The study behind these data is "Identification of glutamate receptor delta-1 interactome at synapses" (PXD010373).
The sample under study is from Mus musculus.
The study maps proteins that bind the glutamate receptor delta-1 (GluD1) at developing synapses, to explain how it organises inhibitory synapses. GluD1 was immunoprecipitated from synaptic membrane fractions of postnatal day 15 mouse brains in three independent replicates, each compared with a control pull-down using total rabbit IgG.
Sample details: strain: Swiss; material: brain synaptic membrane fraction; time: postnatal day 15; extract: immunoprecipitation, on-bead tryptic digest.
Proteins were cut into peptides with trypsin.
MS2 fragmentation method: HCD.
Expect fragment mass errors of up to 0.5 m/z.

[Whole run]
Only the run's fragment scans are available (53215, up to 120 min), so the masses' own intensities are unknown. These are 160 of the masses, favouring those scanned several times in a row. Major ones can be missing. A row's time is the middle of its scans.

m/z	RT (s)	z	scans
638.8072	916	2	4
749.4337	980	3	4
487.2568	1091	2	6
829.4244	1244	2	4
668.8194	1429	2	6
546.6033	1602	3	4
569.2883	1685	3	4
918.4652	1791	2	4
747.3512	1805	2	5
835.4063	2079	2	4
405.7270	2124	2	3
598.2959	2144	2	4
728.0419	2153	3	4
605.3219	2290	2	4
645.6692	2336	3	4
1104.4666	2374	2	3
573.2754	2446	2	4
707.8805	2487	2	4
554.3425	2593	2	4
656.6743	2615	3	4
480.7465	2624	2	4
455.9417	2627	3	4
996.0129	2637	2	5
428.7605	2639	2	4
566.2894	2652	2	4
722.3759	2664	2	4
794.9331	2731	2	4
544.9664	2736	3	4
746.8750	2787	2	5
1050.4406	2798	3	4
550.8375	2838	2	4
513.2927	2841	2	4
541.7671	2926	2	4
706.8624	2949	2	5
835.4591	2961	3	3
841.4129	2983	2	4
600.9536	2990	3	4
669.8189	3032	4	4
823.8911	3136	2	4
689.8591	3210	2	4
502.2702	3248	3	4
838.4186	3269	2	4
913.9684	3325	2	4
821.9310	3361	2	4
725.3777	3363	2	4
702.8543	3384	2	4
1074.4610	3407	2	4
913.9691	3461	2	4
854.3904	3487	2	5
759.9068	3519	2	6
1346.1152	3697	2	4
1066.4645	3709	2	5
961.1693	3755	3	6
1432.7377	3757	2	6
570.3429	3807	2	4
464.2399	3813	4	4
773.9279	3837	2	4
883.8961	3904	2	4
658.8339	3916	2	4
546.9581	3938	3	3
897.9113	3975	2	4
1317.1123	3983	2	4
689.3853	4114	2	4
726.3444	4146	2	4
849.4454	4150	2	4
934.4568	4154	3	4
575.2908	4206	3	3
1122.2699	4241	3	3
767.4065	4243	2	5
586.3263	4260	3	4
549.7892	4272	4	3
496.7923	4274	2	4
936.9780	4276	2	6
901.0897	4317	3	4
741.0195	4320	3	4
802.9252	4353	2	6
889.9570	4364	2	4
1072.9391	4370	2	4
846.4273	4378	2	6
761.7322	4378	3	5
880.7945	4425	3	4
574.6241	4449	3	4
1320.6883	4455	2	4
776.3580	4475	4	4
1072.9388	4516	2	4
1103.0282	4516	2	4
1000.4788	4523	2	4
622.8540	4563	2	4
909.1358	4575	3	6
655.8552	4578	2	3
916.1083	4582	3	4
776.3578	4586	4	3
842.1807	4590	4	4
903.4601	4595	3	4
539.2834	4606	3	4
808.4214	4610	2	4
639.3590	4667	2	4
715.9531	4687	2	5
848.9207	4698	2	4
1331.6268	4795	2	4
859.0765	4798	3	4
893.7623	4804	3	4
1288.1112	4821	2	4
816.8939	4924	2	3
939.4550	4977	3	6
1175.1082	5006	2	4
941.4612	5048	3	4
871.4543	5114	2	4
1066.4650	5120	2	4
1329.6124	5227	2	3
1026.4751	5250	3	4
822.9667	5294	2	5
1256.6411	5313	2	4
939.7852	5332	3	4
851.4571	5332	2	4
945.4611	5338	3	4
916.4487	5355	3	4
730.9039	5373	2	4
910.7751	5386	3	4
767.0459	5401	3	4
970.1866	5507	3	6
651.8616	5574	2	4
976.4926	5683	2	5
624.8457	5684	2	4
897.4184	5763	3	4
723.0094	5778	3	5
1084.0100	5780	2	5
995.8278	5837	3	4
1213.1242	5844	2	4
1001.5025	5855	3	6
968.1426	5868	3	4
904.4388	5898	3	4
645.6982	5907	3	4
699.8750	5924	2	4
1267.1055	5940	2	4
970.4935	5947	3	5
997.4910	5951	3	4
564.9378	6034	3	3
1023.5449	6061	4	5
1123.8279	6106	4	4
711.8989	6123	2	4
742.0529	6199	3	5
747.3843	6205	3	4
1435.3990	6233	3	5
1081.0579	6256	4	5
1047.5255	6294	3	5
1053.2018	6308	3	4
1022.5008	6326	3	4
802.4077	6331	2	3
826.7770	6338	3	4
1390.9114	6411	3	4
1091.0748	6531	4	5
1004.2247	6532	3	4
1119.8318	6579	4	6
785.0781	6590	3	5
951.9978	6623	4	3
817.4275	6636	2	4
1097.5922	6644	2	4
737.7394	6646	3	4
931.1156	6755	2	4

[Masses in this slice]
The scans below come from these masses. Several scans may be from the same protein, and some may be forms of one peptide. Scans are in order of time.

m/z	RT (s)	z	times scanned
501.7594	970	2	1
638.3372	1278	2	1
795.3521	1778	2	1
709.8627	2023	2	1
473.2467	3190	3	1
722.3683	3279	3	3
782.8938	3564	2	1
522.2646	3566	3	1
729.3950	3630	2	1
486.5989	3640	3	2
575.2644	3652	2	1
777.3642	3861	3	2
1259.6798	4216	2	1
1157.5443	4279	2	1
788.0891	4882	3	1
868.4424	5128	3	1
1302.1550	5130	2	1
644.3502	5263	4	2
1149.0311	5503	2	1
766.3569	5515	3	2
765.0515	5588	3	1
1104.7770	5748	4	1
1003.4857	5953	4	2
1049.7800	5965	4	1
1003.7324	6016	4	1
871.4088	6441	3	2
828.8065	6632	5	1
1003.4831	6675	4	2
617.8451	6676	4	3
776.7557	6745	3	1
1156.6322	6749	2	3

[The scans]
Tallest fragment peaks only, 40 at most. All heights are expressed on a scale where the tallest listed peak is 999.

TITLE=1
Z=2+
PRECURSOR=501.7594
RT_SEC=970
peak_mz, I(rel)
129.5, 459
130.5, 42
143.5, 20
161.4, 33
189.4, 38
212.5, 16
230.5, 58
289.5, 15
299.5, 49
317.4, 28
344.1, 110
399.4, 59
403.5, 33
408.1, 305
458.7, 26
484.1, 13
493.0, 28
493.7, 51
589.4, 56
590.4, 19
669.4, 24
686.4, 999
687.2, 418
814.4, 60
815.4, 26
Interpreted peaks: 686.4 is y6, 687.2 is y6 iso1, 408.1 is y7^2+, 344.1 is y6^2+, 589.4 is y5, 299.5 is b3-H2O, 189.4 is b2, 403.5 is y4, 161.4 is a2, 493.0 is parent-H2O^2+, 317.4 is b3, 458.7 is y8^2+, 669.4 is y6-NH3, 590.4 is y5 iso1
Proposed sequence: STKPWNGGR (confidence 0.99)

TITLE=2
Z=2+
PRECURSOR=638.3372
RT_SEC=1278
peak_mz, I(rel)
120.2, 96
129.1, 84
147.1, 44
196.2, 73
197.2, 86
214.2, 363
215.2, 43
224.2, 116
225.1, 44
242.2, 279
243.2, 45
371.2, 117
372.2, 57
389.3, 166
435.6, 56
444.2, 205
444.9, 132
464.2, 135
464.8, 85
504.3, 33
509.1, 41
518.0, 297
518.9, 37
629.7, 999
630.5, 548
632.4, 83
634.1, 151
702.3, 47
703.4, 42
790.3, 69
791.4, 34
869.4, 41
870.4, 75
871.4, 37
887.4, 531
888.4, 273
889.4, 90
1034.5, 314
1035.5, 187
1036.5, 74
Interpreted peaks: 629.7 is parent-H2O^2+, 887.4 is y8, 214.2 is a2, 1034.5 is y9, 518.0 is y9^2+, 242.2 is b2, 888.4 is y8 iso1, 444.2 is y8^2+ or b8^2+, 1035.5 is y9 iso1, 389.3 is y3 or b3, 371.2 is b3-H2O or y3-H2O, 224.2 is b2-H2O, 120.2 is F immonium, 129.1 is y1-H2O, 632.4 is y5, 790.3 is y7, 147.1 is y1, 791.4 is y7 iso1, 504.3 is y4
Proposed sequence: QIFPSAKDNQK (confidence 0.99)

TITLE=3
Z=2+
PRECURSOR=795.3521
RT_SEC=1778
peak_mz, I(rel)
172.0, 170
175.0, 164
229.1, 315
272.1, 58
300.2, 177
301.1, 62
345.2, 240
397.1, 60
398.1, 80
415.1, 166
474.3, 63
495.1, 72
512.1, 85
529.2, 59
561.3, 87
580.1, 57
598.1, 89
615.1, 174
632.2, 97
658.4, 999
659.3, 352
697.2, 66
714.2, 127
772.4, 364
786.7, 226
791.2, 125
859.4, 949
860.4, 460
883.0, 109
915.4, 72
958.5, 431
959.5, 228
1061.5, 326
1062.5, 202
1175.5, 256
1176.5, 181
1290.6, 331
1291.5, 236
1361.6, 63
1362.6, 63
Interpreted peaks: 658.4 is y6, 859.4 is y8, 860.4 is y8 iso1, 958.5 is y9, 772.4 is y7, 659.3 is y6 iso1, 1290.6 is y12, 1061.5 is y10, 229.1 is b3, 1175.5 is y11, 345.2 is y3, 1291.5 is y12 iso1, 959.5 is y9 iso1, 786.7 is parent-H2O^2+, 1062.5 is y10 iso1, 1176.5 is y11 iso1, 300.2 is b4, 615.1 is b7-NH3, 172.0 is b2, 415.1 is b5, 175.0 is y1, 714.2 is b8-NH3, 632.2 is b7, 561.3 is y5, 512.1 is b6-NH3, 398.1 is b5-NH3, 915.4 is b10-NH3, 1362.6 is y13 iso1, 1361.6 is y13, 474.3 is y4, 397.1 is b5-H2O, 529.2 is b6, 272.1 is a4
Proposed sequence: NGGADNCVSNPSEGIR (confidence 0.99)

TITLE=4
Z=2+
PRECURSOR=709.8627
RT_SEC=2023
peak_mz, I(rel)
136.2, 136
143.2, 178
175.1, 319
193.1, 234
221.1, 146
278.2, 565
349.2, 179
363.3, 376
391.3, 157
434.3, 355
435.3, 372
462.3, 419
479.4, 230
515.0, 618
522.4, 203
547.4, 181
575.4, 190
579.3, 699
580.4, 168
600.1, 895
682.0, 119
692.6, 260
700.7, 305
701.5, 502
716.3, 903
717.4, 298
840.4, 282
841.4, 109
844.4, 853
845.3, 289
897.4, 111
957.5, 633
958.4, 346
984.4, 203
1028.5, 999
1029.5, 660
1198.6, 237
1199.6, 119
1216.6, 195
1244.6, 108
Interpreted peaks: 1028.5 is y9, 716.3 is y6, 600.1 is y11^2+, 844.4 is y7, 579.3 is y5, 1029.5 is y9 iso1, 957.5 is y8, 515.0 is y9^2+, 278.2 is b3, 462.3 is b5, 363.3 is a4, 435.3 is y3, 434.3 is a5, 958.4 is y8 iso1, 175.1 is y1, 700.7 is parent-H2O^2+, 717.4 is y6 iso1, 845.3 is y7 iso1, 840.4 is b8, 1198.6 is y11, 193.1 is a2, 479.4 is y8^2+, 522.4 is y4, 984.4 is b10, 1216.6 is a12, 575.4 is b6, 580.4 is y5 iso1, 391.3 is b4, 221.1 is b2, 136.2 is Y immonium, 1199.6 is y11 iso1, 897.4 is b9, 841.4 is b8 iso1, 1244.6 is b12
Proposed sequence: GYGIALQHGSPYR (confidence 0.99)

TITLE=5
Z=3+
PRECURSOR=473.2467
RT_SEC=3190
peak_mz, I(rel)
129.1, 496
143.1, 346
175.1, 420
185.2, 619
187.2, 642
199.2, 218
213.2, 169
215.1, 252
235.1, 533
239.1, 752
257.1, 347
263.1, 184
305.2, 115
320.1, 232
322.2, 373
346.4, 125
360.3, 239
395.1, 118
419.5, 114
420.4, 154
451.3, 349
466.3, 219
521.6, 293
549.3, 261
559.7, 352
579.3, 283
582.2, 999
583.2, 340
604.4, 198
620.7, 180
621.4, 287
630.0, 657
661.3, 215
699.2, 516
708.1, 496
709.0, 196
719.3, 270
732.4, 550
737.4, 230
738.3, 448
Interpreted peaks: 582.2 is y4, 738.3 is y6, 175.1 is y1, 322.2 is y2, 451.3 is y3, 583.2 is y4 iso1, 579.3 is b6, 360.3 is b8-H2O^2+, 737.4 is b8, 466.3 is b5, 420.4 is y7^2+, 305.2 is y2-NH3
Proposed sequence: GHITGLTGVMEFR (confidence 0.99)

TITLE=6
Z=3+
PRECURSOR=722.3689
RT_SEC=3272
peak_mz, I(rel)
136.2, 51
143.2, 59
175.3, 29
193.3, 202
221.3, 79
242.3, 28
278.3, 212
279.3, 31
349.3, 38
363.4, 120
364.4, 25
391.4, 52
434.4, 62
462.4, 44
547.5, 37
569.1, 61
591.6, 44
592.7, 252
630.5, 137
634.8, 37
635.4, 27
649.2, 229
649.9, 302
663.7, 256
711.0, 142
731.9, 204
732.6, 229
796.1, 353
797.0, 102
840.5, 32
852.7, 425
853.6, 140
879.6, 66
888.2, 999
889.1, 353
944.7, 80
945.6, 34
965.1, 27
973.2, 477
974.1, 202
Relative to scan 4, this peptide measures about 746.37 Da heavier. Shared peaks include scan 4's b2, b3, b4, b5, b8 and y1. Moved by the same mass, divided by the ion's charge: that scan's y8^2+ to 852.7 (y14^2+ here), y9^2+ to 888.2 (y15^2+ here), y11^2+ to 973.2 (y17^2+ here).
Interpreted peaks: 888.2 is y15^2+, 973.2 is y17^2+, 852.7 is y14^2+, 796.1 is y13^2+, 663.7 is y11^2+, 592.7 is y15^3+ or b16^3+, 649.2 is y17^3+, 278.3 is b3, 731.9 is y12^2+, 193.3 is a2, 630.5 is y16^3+, 363.4 is a4, 944.7 is y16^2+, 221.3 is b2, 434.4 is a5, 569.1 is y14^3+, 391.4 is b4, 136.2 is Y immonium, 462.4 is b5, 591.6 is y9^2+, 547.5 is a6, 840.5 is b8, 175.3 is y1
Proposed sequence: GYGIALQHGSPYRDLFSQR (confidence 0.99)

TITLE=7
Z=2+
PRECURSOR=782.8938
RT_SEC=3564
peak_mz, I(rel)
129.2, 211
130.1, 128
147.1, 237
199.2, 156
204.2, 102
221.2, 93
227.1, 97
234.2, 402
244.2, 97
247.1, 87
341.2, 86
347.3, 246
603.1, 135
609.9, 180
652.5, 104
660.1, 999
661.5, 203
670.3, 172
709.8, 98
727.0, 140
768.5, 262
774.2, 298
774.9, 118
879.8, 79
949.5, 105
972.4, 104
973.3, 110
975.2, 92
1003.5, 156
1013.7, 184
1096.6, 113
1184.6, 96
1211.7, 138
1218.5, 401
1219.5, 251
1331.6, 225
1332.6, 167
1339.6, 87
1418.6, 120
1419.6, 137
Interpreted peaks: 660.1 is y11^2+, 234.2 is y2, 1218.5 is b10, 774.2 is parent-H2O^2+, 1219.5 is b10 iso1, 347.3 is y3, 147.1 is y1, 1331.6 is b11, 609.9 is b10^2+, 1332.6 is b11 iso1, 603.1 is y10^2+, 1418.6 is b12, 709.8 is b12^2+, 247.1 is b2
Proposed sequence: MDNPIRTFQDLSK (confidence 0.99)

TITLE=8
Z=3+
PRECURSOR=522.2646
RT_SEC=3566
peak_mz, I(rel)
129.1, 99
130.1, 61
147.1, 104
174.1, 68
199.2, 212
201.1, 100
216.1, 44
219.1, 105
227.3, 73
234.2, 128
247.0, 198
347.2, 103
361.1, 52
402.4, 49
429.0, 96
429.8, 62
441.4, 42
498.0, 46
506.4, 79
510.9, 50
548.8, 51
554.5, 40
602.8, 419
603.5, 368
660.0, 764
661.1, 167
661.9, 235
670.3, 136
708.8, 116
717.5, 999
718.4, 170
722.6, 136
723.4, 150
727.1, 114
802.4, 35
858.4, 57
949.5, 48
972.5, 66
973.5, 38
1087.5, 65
Same neutral mass as scan 7, in a different charge state and at about the same time. Recurring here: that scan's b2, y1, y2, y3, y10^2+ and y11^2+.
Interpreted peaks: 717.5 is y12^2+, 660.0 is y11^2+, 602.8 is y10^2+, 247.0 is b2, 234.2 is y2, 219.1 is a2, 147.1 is y1, 347.2 is y3, 129.1 is y1-H2O, 174.1 is y3^2+, 361.1 is b3, 402.4 is y10^3+, 498.0 is y8^2+, 216.1 is y2-H2O, 554.5 is y9^2+
Proposed sequence: MDNPIRTFQDLSK (confidence 0.99)

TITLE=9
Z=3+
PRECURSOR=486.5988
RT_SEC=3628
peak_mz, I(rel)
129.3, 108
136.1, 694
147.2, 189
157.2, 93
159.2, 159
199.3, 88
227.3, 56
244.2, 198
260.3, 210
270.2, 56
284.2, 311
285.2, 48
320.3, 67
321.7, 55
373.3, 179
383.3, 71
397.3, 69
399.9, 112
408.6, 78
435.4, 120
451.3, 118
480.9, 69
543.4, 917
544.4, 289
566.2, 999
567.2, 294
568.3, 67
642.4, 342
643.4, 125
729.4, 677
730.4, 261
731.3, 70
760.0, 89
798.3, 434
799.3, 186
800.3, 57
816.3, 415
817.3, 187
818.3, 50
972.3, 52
Interpreted peaks: 566.2 is b4, 543.4 is y5, 136.1 is Y immonium, 729.4 is b5, 798.3 is b6-H2O, 816.3 is b6, 642.4 is y6, 567.2 is b4 iso1, 544.4 is y5 iso1, 730.4 is b5 iso1, 260.3 is y2, 147.2 is y1, 817.3 is b6 iso1, 799.3 is b6-H2O iso1, 373.3 is y3, 643.4 is y6 iso1, 451.3 is b3, 399.9 is b6-H2O^2+, 408.6 is b6^2+, 480.9 is parent-H2O^3+, 320.3 is b2, 321.7 is y6^2+, 972.3 is b8
Proposed sequence: RYMDYSVGILIK (confidence 0.99)

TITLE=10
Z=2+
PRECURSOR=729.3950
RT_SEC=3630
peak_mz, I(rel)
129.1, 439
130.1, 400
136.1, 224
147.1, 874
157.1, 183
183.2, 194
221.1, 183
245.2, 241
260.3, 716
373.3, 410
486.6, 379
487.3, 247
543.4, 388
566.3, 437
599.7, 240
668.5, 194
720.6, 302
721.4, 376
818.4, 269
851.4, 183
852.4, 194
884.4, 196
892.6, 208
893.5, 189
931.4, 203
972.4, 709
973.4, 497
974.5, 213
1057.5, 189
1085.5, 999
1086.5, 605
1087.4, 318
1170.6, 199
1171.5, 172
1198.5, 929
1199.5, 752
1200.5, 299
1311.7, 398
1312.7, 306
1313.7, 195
The same neutral mass as scan 9, at another charge and at about the same time. The peaks in common include that scan's b4, b8, y1, y2, y3 and y5.
Interpreted peaks: 1085.5 is b9, 1198.5 is b10, 147.1 is y1, 1199.5 is b10 iso1, 260.3 is y2, 972.4 is b8, 1086.5 is b9 iso1, 973.4 is b8 iso1, 129.1 is a1 or y1-H2O, 566.3 is b4, 373.3 is y3, 1311.7 is b11, 543.4 is y5, 1312.7 is b11 iso1, 720.6 is parent-H2O^2+, 599.7 is b10^2+, 136.1 is Y immonium, 892.6 is y8, 1170.6 is a10
Proposed sequence: RYMDYSVGILIK (confidence 0.99)

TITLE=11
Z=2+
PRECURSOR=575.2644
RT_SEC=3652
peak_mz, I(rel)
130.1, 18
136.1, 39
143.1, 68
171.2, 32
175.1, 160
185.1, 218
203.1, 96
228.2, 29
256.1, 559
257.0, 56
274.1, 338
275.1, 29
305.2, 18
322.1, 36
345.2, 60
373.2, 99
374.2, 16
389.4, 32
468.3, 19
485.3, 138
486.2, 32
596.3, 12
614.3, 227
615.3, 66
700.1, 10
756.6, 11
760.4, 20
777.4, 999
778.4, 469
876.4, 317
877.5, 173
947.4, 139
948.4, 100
Interpreted peaks: 777.4 is y5, 256.1 is b3-H2O, 778.4 is y5 iso1, 274.1 is b3, 876.4 is y6, 614.3 is y4, 185.1 is b2-H2O, 877.5 is y6 iso1, 175.1 is y1 or a2, 947.4 is y7, 485.3 is y3, 948.4 is y7 iso1, 373.2 is b4, 203.1 is b2, 615.3 is y4 iso1, 345.2 is a4, 136.1 is Y immonium, 322.1 is y2, 486.2 is y3 iso1, 389.4 is y5^2+, 374.2 is b4 iso1, 596.3 is y4-H2O
Proposed sequence: DSAVYEYFR (confidence 0.99)

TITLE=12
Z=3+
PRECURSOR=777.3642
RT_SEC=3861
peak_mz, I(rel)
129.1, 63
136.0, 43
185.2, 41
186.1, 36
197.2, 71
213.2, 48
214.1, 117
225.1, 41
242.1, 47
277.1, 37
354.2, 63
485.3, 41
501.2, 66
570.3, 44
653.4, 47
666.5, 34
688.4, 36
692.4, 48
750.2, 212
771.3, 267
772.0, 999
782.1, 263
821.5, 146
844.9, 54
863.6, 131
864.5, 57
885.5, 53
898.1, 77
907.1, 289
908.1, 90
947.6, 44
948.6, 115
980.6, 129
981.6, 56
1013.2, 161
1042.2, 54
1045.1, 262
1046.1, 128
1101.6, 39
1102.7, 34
Interpreted peaks: 907.1 is y15^2+, 771.3 is parent-H2O^3+, 782.1 is y13^2+, 1045.1 is y17^2+, 750.2 is b6-H2O, 863.6 is y14^2+, 980.6 is y16^2+, 214.1 is a2, 898.1 is y15-H2O^2+, 501.2 is b4-NH3, 354.2 is b3-NH3, 692.4 is b12^2+, 242.1 is b2, 653.4 is y10^2+, 947.6 is y7, 136.0 is Y immonium, 485.3 is y3, 225.1 is b2-NH3, 1101.6 is y18^2+
Proposed sequence: QLEM(+15.99)SYGTVRDSAVYEYFR (confidence 0.99)

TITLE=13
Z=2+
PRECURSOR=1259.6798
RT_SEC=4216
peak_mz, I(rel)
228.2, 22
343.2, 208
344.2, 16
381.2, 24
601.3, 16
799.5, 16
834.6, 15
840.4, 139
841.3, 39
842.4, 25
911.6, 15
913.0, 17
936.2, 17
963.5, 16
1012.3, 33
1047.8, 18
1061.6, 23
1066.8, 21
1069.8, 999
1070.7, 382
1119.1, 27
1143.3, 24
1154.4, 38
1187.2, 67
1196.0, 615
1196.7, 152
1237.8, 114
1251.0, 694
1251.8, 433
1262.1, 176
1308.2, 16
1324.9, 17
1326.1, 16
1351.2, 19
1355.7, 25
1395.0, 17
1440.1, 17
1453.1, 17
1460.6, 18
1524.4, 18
Interpreted peaks: 1069.8 is b20^2+, 1251.0 is parent-H2O^2+, 1196.0 is y10, 343.2 is b3, 381.2 is y3, 1143.3 is b21^2+, 228.2 is b2, 1066.8 is y9, 911.6 is b9
Proposed sequence: RADLAISAITITPERESVVDFSK (confidence 0.90)

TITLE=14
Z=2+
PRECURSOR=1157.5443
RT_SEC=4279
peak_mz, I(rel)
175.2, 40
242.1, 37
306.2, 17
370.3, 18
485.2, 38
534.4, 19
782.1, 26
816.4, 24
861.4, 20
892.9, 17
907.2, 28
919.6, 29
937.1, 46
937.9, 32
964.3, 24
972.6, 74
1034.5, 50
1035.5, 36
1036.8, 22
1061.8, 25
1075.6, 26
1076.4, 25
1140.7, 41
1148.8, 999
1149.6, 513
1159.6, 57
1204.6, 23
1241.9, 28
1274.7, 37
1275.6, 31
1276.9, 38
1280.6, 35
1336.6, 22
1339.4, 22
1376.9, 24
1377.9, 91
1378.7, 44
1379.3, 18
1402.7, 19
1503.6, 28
Relative to scan 12, this peptide measures about 16.00 Da lighter. Shared peaks include that scan's b2 and y13^2+. Shifted by that mass, divided by the ion's charge: that scan's y16^2+ to 972.6.
Interpreted peaks: 1148.8 is parent-H2O^2+, 1149.6 is y9, 972.6 is y16^2+, 1034.5 is y8, 175.2 is y1, 242.1 is b2, 1035.5 is y8 iso1, 1280.6 is b11, 782.1 is y13^2+
Proposed sequence: QLEMSYGTVRDSAVYEYFR (confidence 0.90)

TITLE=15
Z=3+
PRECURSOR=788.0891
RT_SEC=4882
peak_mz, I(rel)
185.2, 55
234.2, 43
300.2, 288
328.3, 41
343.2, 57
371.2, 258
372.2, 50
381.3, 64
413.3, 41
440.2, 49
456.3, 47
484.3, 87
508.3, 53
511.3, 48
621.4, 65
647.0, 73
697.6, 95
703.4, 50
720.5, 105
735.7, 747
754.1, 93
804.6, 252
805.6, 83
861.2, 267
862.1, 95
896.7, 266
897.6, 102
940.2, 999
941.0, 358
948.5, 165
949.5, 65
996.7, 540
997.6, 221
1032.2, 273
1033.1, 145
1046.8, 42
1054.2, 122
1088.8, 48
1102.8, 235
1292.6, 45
Interpreted peaks: 940.2 is y17^2+, 996.7 is y18^2+, 300.2 is b3, 1032.2 is y19^2+, 861.2 is y15^2+, 896.7 is y16^2+, 371.2 is b4, 804.6 is y14^2+, 697.6 is y12^2+, 754.1 is y13^2+, 484.3 is b5, 647.0 is y11^2+, 381.3 is y3, 343.2 is a4, 372.2 is b4 iso1, 1088.8 is y20^2+, 1292.6 is y11, 234.2 is y2
Proposed sequence: ADLAISAITITPERESVVDFSK (confidence 0.99)

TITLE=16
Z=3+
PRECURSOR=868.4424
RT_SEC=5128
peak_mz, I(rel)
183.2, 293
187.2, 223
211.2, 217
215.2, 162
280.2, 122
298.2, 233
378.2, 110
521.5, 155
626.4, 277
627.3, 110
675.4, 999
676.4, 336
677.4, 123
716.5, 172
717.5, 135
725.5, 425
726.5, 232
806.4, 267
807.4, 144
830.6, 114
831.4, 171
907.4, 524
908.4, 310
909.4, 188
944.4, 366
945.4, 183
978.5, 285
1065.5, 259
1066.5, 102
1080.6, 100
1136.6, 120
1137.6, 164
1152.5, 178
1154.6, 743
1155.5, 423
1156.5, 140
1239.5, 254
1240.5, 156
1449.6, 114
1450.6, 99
Interpreted peaks: 675.4 is y6, 1154.6 is b12, 907.4 is y8, 725.5 is y14^2+, 1155.5 is b12 iso1, 944.4 is b10, 676.4 is y6 iso1, 908.4 is y8 iso1, 978.5 is y9, 626.4 is b13^2+, 806.4 is y7, 1065.5 is y10, 1239.5 is y12, 187.2 is a2, 945.4 is b10 iso1, 1152.5 is y11, 716.5 is y14-H2O^2+, 831.4 is b9, 1137.6 is b12-NH3, 215.2 is b2, 1240.5 is y12 iso1, 807.4 is y7 iso1, 1136.6 is b12-H2O, 830.6 is y16^2+, 1449.6 is y14, 378.2 is y3, 1066.5 is y10 iso1, 1450.6 is y14 iso1
Proposed sequence: TLSSGPSSNLPLPLSSSATMPSIQCK (confidence 0.99)

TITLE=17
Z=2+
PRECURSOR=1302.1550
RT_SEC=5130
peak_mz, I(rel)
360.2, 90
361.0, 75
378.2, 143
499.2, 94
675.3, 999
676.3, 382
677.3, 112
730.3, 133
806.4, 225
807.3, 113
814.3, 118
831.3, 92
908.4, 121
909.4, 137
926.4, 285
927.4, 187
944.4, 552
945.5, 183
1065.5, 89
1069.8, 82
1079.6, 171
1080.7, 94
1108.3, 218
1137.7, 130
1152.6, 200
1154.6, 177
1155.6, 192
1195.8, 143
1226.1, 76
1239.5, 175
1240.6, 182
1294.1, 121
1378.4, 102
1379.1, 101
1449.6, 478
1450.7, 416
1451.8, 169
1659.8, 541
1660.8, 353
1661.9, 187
The same neutral mass as scan 16, at another charge and at about the same time. Recurring here: scan 16's b12, y3, y6, y7, y10, y11, y12 and y14.
Interpreted peaks: 675.3 is y6, 944.4 is b10, 1659.8 is y16, 1449.6 is y14, 1450.7 is y14 iso1, 676.3 is y6 iso1, 1660.8 is y16 iso1, 926.4 is b10-H2O, 806.4 is y7, 1108.3 is y22^2+, 1152.6 is y11, 945.5 is b10 iso1, 1154.6 is b12, 1239.5 is y12, 1079.6 is y21^2+, 378.2 is y3, 1137.7 is b12-NH3, 1294.1 is parent-NH3^2+, 814.3 is b9-NH3, 807.3 is y7 iso1, 831.3 is b9, 360.2 is y3-H2O, 1065.5 is y10
Proposed sequence: TLSSGPSSNLPLPLSSSATMPSIQCK (confidence 0.90)

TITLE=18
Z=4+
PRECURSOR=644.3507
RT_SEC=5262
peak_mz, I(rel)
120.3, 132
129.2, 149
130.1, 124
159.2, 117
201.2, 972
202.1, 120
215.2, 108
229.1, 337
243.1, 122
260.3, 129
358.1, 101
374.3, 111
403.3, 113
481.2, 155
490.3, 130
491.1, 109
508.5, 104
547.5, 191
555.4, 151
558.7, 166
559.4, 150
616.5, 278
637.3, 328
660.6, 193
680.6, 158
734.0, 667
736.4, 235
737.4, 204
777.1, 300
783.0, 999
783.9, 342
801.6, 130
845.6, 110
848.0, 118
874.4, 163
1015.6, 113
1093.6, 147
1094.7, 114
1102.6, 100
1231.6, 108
Interpreted peaks: 783.0 is y20^3+, 201.2 is a2, 734.0 is y19^3+, 229.1 is b2, 616.5 is y11^2+, 680.6 is y12^2+, 129.2 is y1-H2O, 120.3 is F immonium, 801.6 is y14^2+, 403.3 is y3, 1015.6 is y9, 374.3 is b6^2+, 1231.6 is y11, 508.5 is y9^2+, 358.1 is b3-H2O, 1102.6 is b9
Proposed sequence: DLFSQRILELQDTGDLDVLKQK (confidence 0.90)

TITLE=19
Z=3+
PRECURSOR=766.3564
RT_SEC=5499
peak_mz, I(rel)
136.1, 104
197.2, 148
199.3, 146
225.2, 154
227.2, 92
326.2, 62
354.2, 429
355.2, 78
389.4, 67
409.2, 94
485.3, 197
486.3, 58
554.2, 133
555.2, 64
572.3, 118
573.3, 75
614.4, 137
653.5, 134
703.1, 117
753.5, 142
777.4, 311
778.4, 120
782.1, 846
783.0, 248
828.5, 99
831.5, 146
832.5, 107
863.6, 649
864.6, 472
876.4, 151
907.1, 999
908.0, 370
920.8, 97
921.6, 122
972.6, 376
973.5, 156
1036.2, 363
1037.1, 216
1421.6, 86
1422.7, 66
Compared with scan 14, the neutral mass is about 17.03 Da lighter. Shared peaks include scan 14's y13^2+ and y16^2+. Shifted by that mass: that scan's b2 to 225.2.
Interpreted peaks: 907.1 is y15^2+ or b16^2+, 782.1 is y13^2+, 863.6 is y14^2+, 354.2 is b3, 972.6 is y16^2+, 777.4 is y5, 485.3 is y3 or b4, 225.2 is b2, 876.4 is y6, 197.2 is a2, 753.5 is y12^2+, 614.4 is y4, 653.5 is y10^2+, 554.2 is b5-H2O, 778.4 is y5 iso1, 572.3 is b5, 703.1 is y11^2+, 136.1 is Y immonium, 1421.6 is b13, 355.2 is b3 iso1, 389.4 is y5^2+, 1422.7 is b13 iso1, 326.2 is a3
Proposed sequence: (-17.03)-QLEMSYGTVRDSAVYEYFR (confidence 0.99)

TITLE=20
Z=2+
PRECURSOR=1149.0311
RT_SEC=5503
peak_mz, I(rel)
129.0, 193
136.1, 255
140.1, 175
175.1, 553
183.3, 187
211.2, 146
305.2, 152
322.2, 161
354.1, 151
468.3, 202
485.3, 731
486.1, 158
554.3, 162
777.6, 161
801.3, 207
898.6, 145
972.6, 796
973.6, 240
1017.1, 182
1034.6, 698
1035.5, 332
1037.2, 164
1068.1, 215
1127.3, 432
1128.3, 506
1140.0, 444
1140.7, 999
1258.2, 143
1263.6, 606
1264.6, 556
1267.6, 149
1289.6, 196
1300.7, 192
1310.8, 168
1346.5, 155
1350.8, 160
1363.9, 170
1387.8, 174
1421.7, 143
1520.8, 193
The same neutral mass as scan 19, in a different charge state and at about the same time. Shared peaks include scan 19's b3, b13 and y16^2+.
Interpreted peaks: 972.6 is y16^2+, 485.3 is y3 or b4, 1034.6 is y8, 1263.6 is b11, 1264.6 is b11 iso1, 175.1 is y1, 1140.0 is parent-H2O^2+, 1035.5 is y8 iso1, 136.1 is Y immonium, 468.3 is b4-NH3 or y3-NH3, 1520.8 is b14, 1387.8 is y11-NH3, 1037.2 is y17^2+, 554.3 is b5-H2O, 322.2 is y2, 1350.8 is b12, 305.2 is y2-NH3, 354.1 is b3, 1421.7 is b13
Proposed sequence: (-17.03)-QLEMSYGTVRDSAVYEYFR (confidence 0.99)

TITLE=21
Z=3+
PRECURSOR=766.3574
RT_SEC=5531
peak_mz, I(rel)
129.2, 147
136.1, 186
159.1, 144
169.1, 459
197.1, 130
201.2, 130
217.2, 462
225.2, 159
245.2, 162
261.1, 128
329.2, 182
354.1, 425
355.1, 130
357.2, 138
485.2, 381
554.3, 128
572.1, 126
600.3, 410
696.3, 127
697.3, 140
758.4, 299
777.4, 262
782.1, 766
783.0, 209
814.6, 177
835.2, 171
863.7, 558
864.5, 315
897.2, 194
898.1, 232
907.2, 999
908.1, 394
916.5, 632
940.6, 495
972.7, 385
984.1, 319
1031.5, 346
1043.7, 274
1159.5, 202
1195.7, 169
Same precursor as scan 19. Recurring here: scan 19's b2, b3, b5, y5, y13^2+, y14^2+ and y16^2+.
Interpreted peaks: 907.2 is y15^2+ or b16^2+, 782.1 is y13^2+, 863.7 is y14^2+, 354.1 is b3, 972.7 is y16^2+, 485.2 is y3 or b4, 777.4 is y5, 898.1 is b16-H2O^2+ or y15-H2O^2+, 136.1 is Y immonium, 225.2 is b2, 197.1 is a2, 355.1 is b3 iso1, 554.3 is b5-H2O, 572.1 is b5
Proposed sequence: (-17.03)-QLEMSYGTVRDSAVYEYFR (confidence 0.90)

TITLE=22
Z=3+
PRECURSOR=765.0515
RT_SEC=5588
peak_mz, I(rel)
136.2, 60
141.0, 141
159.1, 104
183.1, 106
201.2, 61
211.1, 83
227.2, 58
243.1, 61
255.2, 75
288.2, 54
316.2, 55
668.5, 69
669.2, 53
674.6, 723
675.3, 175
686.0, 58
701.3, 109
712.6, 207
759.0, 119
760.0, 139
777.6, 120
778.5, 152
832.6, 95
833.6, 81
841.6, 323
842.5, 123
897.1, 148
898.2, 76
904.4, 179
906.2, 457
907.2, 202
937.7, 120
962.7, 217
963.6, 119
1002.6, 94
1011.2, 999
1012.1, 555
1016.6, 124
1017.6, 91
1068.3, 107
Interpreted peaks: 1011.2 is y17^2+, 674.6 is y17^3+, 906.2 is y15^2+, 841.6 is y14^2+, 962.7 is y16^2+, 712.6 is y18^3+, 897.1 is y15-H2O^2+, 141.0 is b2-H2O, 777.6 is y13^2+, 759.0 is parent-H2O^3+, 1068.3 is y18^2+, 832.6 is y14-H2O^2+, 255.2 is b3-H2O
Proposed sequence: GTNPLEQDSTFAELWRTISK (confidence 0.90)

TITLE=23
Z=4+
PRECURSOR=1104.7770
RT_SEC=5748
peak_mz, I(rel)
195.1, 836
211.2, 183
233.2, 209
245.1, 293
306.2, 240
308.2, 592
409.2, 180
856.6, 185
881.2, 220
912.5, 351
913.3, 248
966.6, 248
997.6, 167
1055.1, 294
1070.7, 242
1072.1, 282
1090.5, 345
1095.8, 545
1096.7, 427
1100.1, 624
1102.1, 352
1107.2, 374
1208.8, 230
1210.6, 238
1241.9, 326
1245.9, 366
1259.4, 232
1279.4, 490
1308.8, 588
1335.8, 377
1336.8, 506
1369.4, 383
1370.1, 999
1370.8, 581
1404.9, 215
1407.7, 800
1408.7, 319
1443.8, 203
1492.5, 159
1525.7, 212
Interpreted peaks: 1370.1 is b37^3+, 195.1 is b2, 308.2 is b3, 1279.4 is y33^3+, 1369.4 is y36^3+, 1335.8 is y35^3+, 1241.9 is y21^2+, 966.6 is b18^2+, 1070.7 is y9, 306.2 is y2, 1210.6 is b22^2+, 1404.9 is b25^2+, 211.2 is y3^2+, 409.2 is b4, 1492.5 is y13
Proposed sequence: GHITGLTGVMEFREDSSNPYVQFEILGTTYSETFGKDMR isolated at M+3 (confidence 0.65); alternatively GHITGLTGVMEFREDSSN(+0.98)PYVQFEILGTTYSETFGKDMR isolated at M+2 (confidence 0.15); alternatively GHITGLTGVMEFREDSSNPYVQ(+0.98)FEILGTTYSETFGKDMR isolated at M+2 (confidence 0.05)
Deamidation and a 13C precursor both add about 1 Da.

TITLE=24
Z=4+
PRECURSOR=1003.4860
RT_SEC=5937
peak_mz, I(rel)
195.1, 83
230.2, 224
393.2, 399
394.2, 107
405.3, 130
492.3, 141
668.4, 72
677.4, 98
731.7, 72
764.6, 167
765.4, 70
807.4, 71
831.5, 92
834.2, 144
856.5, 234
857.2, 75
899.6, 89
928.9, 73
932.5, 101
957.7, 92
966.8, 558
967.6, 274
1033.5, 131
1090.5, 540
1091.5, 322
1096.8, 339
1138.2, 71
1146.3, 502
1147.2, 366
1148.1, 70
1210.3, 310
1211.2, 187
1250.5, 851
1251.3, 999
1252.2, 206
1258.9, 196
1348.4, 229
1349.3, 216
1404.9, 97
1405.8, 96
Interpreted peaks: 966.8 is b18^2+, 1090.5 is y10, 1146.3 is b21^2+, 1096.8 is b20^2+, 1091.5 is y10 iso1, 1210.3 is b22^2+, 856.5 is b23^3+, 1348.4 is b24^2+, 764.6 is b21^3+, 1033.5 is y9, 932.5 is y8, 677.4 is b19^3+, 1404.9 is b25^2+, 831.5 is y7, 957.7 is b18-H2O^2+, 195.1 is b2, 668.4 is y6, 731.7 is b20^3+, 807.4 is b22^3+
Proposed sequence: GHITGLTGVMEFREDSSNPYVQFEILGTTYSETFGK (confidence 0.90)

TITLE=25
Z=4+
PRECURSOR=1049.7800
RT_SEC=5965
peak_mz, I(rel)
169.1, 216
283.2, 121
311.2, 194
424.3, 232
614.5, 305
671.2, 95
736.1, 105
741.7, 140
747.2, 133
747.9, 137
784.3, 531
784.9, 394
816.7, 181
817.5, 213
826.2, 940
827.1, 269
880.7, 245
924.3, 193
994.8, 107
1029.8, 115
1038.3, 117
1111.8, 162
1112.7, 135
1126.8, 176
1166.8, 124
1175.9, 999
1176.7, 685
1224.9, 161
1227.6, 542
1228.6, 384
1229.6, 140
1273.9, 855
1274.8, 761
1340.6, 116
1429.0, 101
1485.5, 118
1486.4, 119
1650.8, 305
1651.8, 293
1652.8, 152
Interpreted peaks: 1175.9 is b21^2+, 826.2 is y17^2+, 1273.9 is b23^2+, 1227.6 is y12, 784.3 is b21^3+, 1228.6 is y12 iso1, 614.5 is y12^2+, 1650.8 is y17, 1651.8 is y17 iso1, 880.7 is b16^2+, 817.5 is y8, 924.3 is y19^2+, 816.7 is b22^3+ or b23-H3PO4^3+, 1126.8 is b21-H3PO4^2+, 1111.8 is b20^2+, 1224.9 is b23-H3PO4^2+, 741.7 is b20^3+, 1166.8 is b21-H2O^2+ or b34-H3PO4^3+, 1485.5 is b28^2+, 1038.3 is b19^2+, 1340.6 is y13, 994.8 is b18^2+, 1429.0 is b27^2+, 671.2 is y13^2+
Proposed sequence: SPNGGLFRQS(+79.97)PVKTPIPMSFQPVPGGVLPEALDTSHGTSI (confidence 0.50); alternatively S(+79.97)PNGGLFRQSPVKTPIPMSFQPVPGGVLPEALDTSHGTSI (confidence 0.15); alternatively SPNGGLFRQSPVKT(+79.97)PIPMSFQPVPGGVLPEALDTSHGTSI (confidence 0.15)
Same sequence; the site is what is uncertain.

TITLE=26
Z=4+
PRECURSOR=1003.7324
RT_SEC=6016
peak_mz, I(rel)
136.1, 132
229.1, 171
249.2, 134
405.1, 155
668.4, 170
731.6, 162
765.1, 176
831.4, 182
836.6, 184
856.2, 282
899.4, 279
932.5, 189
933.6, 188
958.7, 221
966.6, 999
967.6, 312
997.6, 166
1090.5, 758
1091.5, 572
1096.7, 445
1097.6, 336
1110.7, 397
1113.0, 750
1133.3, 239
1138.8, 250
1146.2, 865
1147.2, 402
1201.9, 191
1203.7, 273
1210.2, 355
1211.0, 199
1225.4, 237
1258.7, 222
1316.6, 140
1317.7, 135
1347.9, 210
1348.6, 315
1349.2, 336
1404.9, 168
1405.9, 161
Interpreted peaks: 966.6 is b18^2+, 1146.2 is b21^2+, 1090.5 is y10, 1091.5 is y10 iso1, 1096.7 is b20^2+ or b11, 1210.2 is b22^2+, 1348.6 is b24^2+, 856.2 is b23^3+, 899.4 is b24^3+, 1203.7 is y11, 1201.9 is y32^3+ or b22-NH3^2+, 932.5 is y8, 836.6 is b9, 831.4 is y7, 765.1 is b14^2+, 668.4 is y6, 1404.9 is b25^2+, 731.6 is b20^3+, 136.1 is Y immonium
Proposed sequence: GHITGLTGVMEFREDSSNPYVQFEILGTTYSETFGK isolated at M+1 (confidence 0.80)

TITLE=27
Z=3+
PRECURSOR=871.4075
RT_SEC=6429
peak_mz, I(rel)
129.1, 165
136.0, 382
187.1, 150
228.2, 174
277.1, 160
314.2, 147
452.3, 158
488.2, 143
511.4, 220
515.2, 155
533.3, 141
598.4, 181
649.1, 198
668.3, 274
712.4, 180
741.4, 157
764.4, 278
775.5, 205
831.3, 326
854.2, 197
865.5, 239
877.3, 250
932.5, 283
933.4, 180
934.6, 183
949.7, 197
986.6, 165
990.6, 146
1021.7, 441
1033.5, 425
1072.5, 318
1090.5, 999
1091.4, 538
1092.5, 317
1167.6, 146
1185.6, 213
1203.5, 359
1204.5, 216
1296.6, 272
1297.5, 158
Against scan 24, this peptide measures about 1398.71 Da lighter. The peaks in common include scan 24's y6, y7, y8, y9 and y10. Moved by the same mass, divided by the ion's charge: that scan's b24^2+ to 649.1 (b11^2+ here).
Interpreted peaks: 1090.5 is y10, 1091.4 is y10 iso1, 1033.5 is y9, 136.0 is Y immonium, 1203.5 is y11, 831.3 is y7, 1072.5 is y10-H2O or b19-H2O^2+, 932.5 is y8, 668.3 is y6, 1296.6 is b11, 865.5 is parent-H2O^3+, 1204.5 is y11 iso1, 1185.6 is y11-H2O, 649.1 is b11^2+, 933.4 is y8 iso1, 129.1 is y1-H2O, 1297.5 is b11 iso1, 452.3 is y4, 515.2 is b5-H2O, 187.1 is y2-NH3, 314.2 is b3-H2O, 1167.6 is b10, 533.3 is b5
Proposed sequence: EDSSNPYVQFEILGTTYSETFGK (confidence 0.90)

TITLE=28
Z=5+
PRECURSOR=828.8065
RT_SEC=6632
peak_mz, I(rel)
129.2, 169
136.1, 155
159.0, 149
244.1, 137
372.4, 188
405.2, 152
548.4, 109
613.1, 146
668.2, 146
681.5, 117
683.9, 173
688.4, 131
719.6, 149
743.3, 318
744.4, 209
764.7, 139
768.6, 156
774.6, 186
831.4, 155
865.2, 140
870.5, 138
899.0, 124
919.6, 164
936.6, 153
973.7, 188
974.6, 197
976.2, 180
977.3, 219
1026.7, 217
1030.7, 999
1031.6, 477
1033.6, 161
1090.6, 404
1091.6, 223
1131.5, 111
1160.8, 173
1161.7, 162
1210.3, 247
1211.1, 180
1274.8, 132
Interpreted peaks: 1030.7 is b19^2+, 1090.6 is y10, 1210.3 is b22^2+, 1091.6 is y10 iso1, 973.7 is b18^2+, 1160.8 is b21^2+, 129.2 is y1-H2O, 1033.6 is y9, 136.1 is Y immonium, 831.4 is y7, 405.2 is b8^2+, 613.1 is b12^2+, 668.2 is y6, 764.7 is b14^2+, 899.0 is b24^3+, 548.4 is b11^2+
Proposed sequence: KGHITGLTGVMEFREDSSNPYVQFEILGTTYSETFGK isolated at M+1 (confidence 0.45); alternatively KGHITGLTGVMEFREDSSN(+0.98)PYVQFEILGTTYSETFGK (confidence 0.25); alternatively KGHITGLTGVMEFREDSSNPYVQ(+0.98)FEILGTTYSETFGK (confidence 0.10)

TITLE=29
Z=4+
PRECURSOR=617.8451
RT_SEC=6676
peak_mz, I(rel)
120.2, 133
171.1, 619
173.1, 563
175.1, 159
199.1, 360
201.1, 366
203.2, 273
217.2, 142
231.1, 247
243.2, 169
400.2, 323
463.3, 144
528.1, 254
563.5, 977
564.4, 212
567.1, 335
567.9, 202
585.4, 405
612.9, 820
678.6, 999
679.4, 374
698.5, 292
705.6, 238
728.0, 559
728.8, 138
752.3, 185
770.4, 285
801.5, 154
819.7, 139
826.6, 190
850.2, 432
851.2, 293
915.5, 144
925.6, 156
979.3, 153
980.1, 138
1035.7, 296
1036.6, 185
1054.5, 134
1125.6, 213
Interpreted peaks: 678.6 is y12^2+, 563.5 is y10^2+, 612.9 is y11^2+, 171.1 is a2, 728.0 is y13^2+, 850.2 is y15^2+, 585.4 is y5, 201.1 is y3^2+, 199.1 is b2, 567.1 is y15^3+, 400.2 is y3, 1035.7 is y18^2+, 698.5 is y6, 770.4 is b7, 528.1 is y9^2+, 1125.6 is y10, 175.1 is y1, 925.6 is y8, 801.5 is y14^2+, 979.3 is y17^2+, 463.3 is y8^2+, 1054.5 is y9, 120.2 is F immonium
Proposed sequence: VVTVLEEPFVMVAENILGQPKR (confidence 0.99)

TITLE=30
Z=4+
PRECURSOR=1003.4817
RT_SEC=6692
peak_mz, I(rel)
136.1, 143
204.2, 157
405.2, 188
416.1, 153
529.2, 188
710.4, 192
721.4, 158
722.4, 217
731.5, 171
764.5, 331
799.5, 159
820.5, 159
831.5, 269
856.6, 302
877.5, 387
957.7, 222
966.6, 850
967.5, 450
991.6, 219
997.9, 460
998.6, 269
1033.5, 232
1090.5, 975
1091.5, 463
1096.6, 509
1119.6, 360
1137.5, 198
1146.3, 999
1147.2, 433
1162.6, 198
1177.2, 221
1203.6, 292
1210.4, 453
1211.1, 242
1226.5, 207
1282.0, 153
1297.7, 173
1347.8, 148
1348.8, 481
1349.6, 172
The same precursor as scan 24, but 13 min later. Shared peaks include scan 24's b18^2+, b20^3+, b21^2+, b21^3+, b22^2+, y7, y9 and y10.
Interpreted peaks: 1146.3 is b21^2+, 1090.5 is y10, 966.6 is b18^2+, 1096.6 is b11 or b20^2+, 1091.5 is y10 iso1, 1210.4 is b22^2+, 764.5 is b21^3+, 1203.6 is y11, 831.5 is y7, 1033.5 is y9, 957.7 is b18-H2O^2+, 1297.7 is y23-H2O^2+, 731.5 is b20^3+, 204.2 is y2, 136.1 is Y immonium
Proposed sequence: GHITGLTGVMEFREDSSNPYVQFEILGTTYSETFGK (confidence 0.90)

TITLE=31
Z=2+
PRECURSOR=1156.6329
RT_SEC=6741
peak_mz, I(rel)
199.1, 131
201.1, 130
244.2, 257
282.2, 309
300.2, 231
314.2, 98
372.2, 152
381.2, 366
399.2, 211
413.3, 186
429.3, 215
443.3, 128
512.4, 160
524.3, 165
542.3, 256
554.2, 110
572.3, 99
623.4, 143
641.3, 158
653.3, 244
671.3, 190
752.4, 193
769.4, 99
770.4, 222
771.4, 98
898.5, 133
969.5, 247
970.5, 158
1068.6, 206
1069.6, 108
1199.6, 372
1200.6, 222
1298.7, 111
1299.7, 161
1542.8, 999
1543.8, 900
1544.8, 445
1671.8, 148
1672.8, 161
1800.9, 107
Relative to scan 29, the neutral mass is about 156.10 Da lighter. Recurring here: scan 29's b2 and b7. Moved by the same mass: scan 29's y3 to 244.2 (y2 here), y5 to 429.3 (y4 here), y6 to 542.3 (y5 here), y8 to 769.4 (y7 here), y9 to 898.5 (y8 here).
Interpreted peaks: 1542.8 is y14, 1199.6 is y11, 381.2 is b4-H2O, 282.2 is b3-H2O, 244.2 is y2, 542.3 is y5, 969.5 is y9, 300.2 is b3, 1200.6 is y11 iso1, 770.4 is b7, 429.3 is y4, 399.2 is b4, 1068.6 is y10, 752.4 is b7-H2O or y7-NH3, 524.3 is y5-H2O, 1672.8 is y15 iso1, 512.4 is b5, 641.3 is b6, 970.5 is y9 iso1, 372.2 is y3, 1671.8 is y15, 623.4 is b6-H2O, 898.5 is y8, 199.1 is b2, 1298.7 is y12, 1069.6 is y10 iso1, 1800.9 is y16, 769.4 is y7, 771.4 is b7 iso1
Proposed sequence: VVTVLEEPFVMVAENILGQPK (confidence 0.99)

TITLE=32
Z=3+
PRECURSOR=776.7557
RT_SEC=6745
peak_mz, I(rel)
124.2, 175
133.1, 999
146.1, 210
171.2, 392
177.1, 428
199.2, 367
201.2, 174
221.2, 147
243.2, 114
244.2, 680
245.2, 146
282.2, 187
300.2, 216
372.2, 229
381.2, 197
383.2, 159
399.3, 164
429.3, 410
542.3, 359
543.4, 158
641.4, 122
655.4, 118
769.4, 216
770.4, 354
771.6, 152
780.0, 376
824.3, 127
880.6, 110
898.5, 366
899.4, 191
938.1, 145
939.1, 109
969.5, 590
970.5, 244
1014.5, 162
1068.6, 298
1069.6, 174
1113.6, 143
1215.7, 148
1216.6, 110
Against scan 31, this peptide measures about 15.99 Da heavier. The peaks in common include scan 31's y2, y3, y4, y5, y7, y8, y9 and y10. Moved by the same mass: that scan's y11 to 1215.7.
Interpreted peaks: 244.2 is y2, 969.5 is y9, 429.3 is y4, 171.2 is a2, 780.0 is y14^2+, 199.2 is b2, 898.5 is y8, 542.3 is y5, 770.4 is b7, 1068.6 is y10, 970.5 is y9 iso1, 372.2 is y3, 769.4 is y7, 300.2 is b3, 381.2 is b4-H2O, 899.4 is y8 iso1, 282.2 is b3-H2O, 1069.6 is y10 iso1, 399.3 is b4, 1014.5 is b9, 543.4 is y5 iso1, 771.6 is b7 iso1, 1215.7 is y11, 1113.6 is b10, 641.4 is b6, 655.4 is y6, 1216.6 is y11 iso1
Proposed sequence: VVTVLEEPFVM(+15.99)VAENILGQPK (confidence 0.99)

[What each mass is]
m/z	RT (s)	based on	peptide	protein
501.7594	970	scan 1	STKPWNGGR	Grid1
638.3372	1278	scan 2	QIFPSAKDNQK	Grid1
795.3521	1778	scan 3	NGGADNCVSNPSEGIR	Grid1
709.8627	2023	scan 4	GYGIALQHGSPYR	Grid1 (or a close relative)
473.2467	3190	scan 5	GHITGLTGVMEFR	Grid1
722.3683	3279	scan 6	GYGIALQHGSPYRDLFSQR	Grid1
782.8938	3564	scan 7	MDNPIRTFQDLSK	Grid1
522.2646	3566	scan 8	MDNPIRTFQDLSK	Grid1
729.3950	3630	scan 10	RYMDYSVGILIK	Grid1
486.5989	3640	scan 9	RYMDYSVGILIK	Grid1
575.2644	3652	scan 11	DSAVYEYFR	Grid1
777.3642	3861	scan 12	QLEM(+15.99)SYGTVRDSAVYEYFR	Grid1
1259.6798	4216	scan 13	RADLAISAITITPERESVVDFSK	Grid1
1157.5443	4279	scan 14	QLEMSYGTVRDSAVYEYFR	Grid1
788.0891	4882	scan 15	ADLAISAITITPERESVVDFSK	Grid1
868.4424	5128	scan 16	TLSSGPSSNLPLPLSSSATMPSIQCK	Grid1
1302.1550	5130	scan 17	TLSSGPSSNLPLPLSSSATMPSIQCK	Grid1
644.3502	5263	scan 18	DLFSQRILELQDTGDLDVLKQK	Grid1
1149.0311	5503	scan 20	(-17.03)-QLEMSYGTVRDSAVYEYFR	Grid1
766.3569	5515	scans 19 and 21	(-17.03)-QLEMSYGTVRDSAVYEYFR	Grid1
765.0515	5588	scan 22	GTNPLEQDSTFAELWRTISK	Grid1
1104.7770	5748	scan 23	GHITGLTGVMEFREDSSNPYVQFEILGTTYSETFGKDMR isolated at M+3 (uncertain)	Grid1
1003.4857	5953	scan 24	GHITGLTGVMEFREDSSNPYVQFEILGTTYSETFGK	Grid1
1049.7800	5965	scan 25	SPNGGLFRQS(+79.97)PVKTPIPMSFQPVPGGVLPEALDTSHGTSI (only a guess)	Grid1, if the peptide is right
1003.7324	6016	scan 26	GHITGLTGVMEFREDSSNPYVQFEILGTTYSETFGK isolated at M+1 (uncertain)	Grid1, if the peptide is right
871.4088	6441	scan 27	EDSSNPYVQFEILGTTYSETFGK	Grid1
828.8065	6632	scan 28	KGHITGLTGVMEFREDSSNPYVQFEILGTTYSETFGK isolated at M+1 (only a guess)	Grid1, if the peptide is right
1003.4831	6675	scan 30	GHITGLTGVMEFREDSSNPYVQFEILGTTYSETFGK	Grid1
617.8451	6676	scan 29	VVTVLEEPFVMVAENILGQPKR	Grid1
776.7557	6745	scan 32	VVTVLEEPFVM(+15.99)VAENILGQPK	Grid1
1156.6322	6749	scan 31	VVTVLEEPFVMVAENILGQPK	Grid1

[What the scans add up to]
- Scans 1, 2, 3, 4, 5, 6, 7, 8, 9, 10, 11, 12, 13, 14, 15, 16, 17, 18, 19, 20, 21, 22, 23, 24, 27, 29, 30, 31 and 32: 20 peptides of Glutamate receptor ionotropic, delta-1 (Grid1, Q61627). These scans cover residues 283-293, 355-363, 372-410, 441-462, 512-546, 661-692, 695-730, 769-803 and 942-967 of its 1009 residues. 1 of the peptides could also come from a close relative. Scans 25, 26 and 28 may belong here too.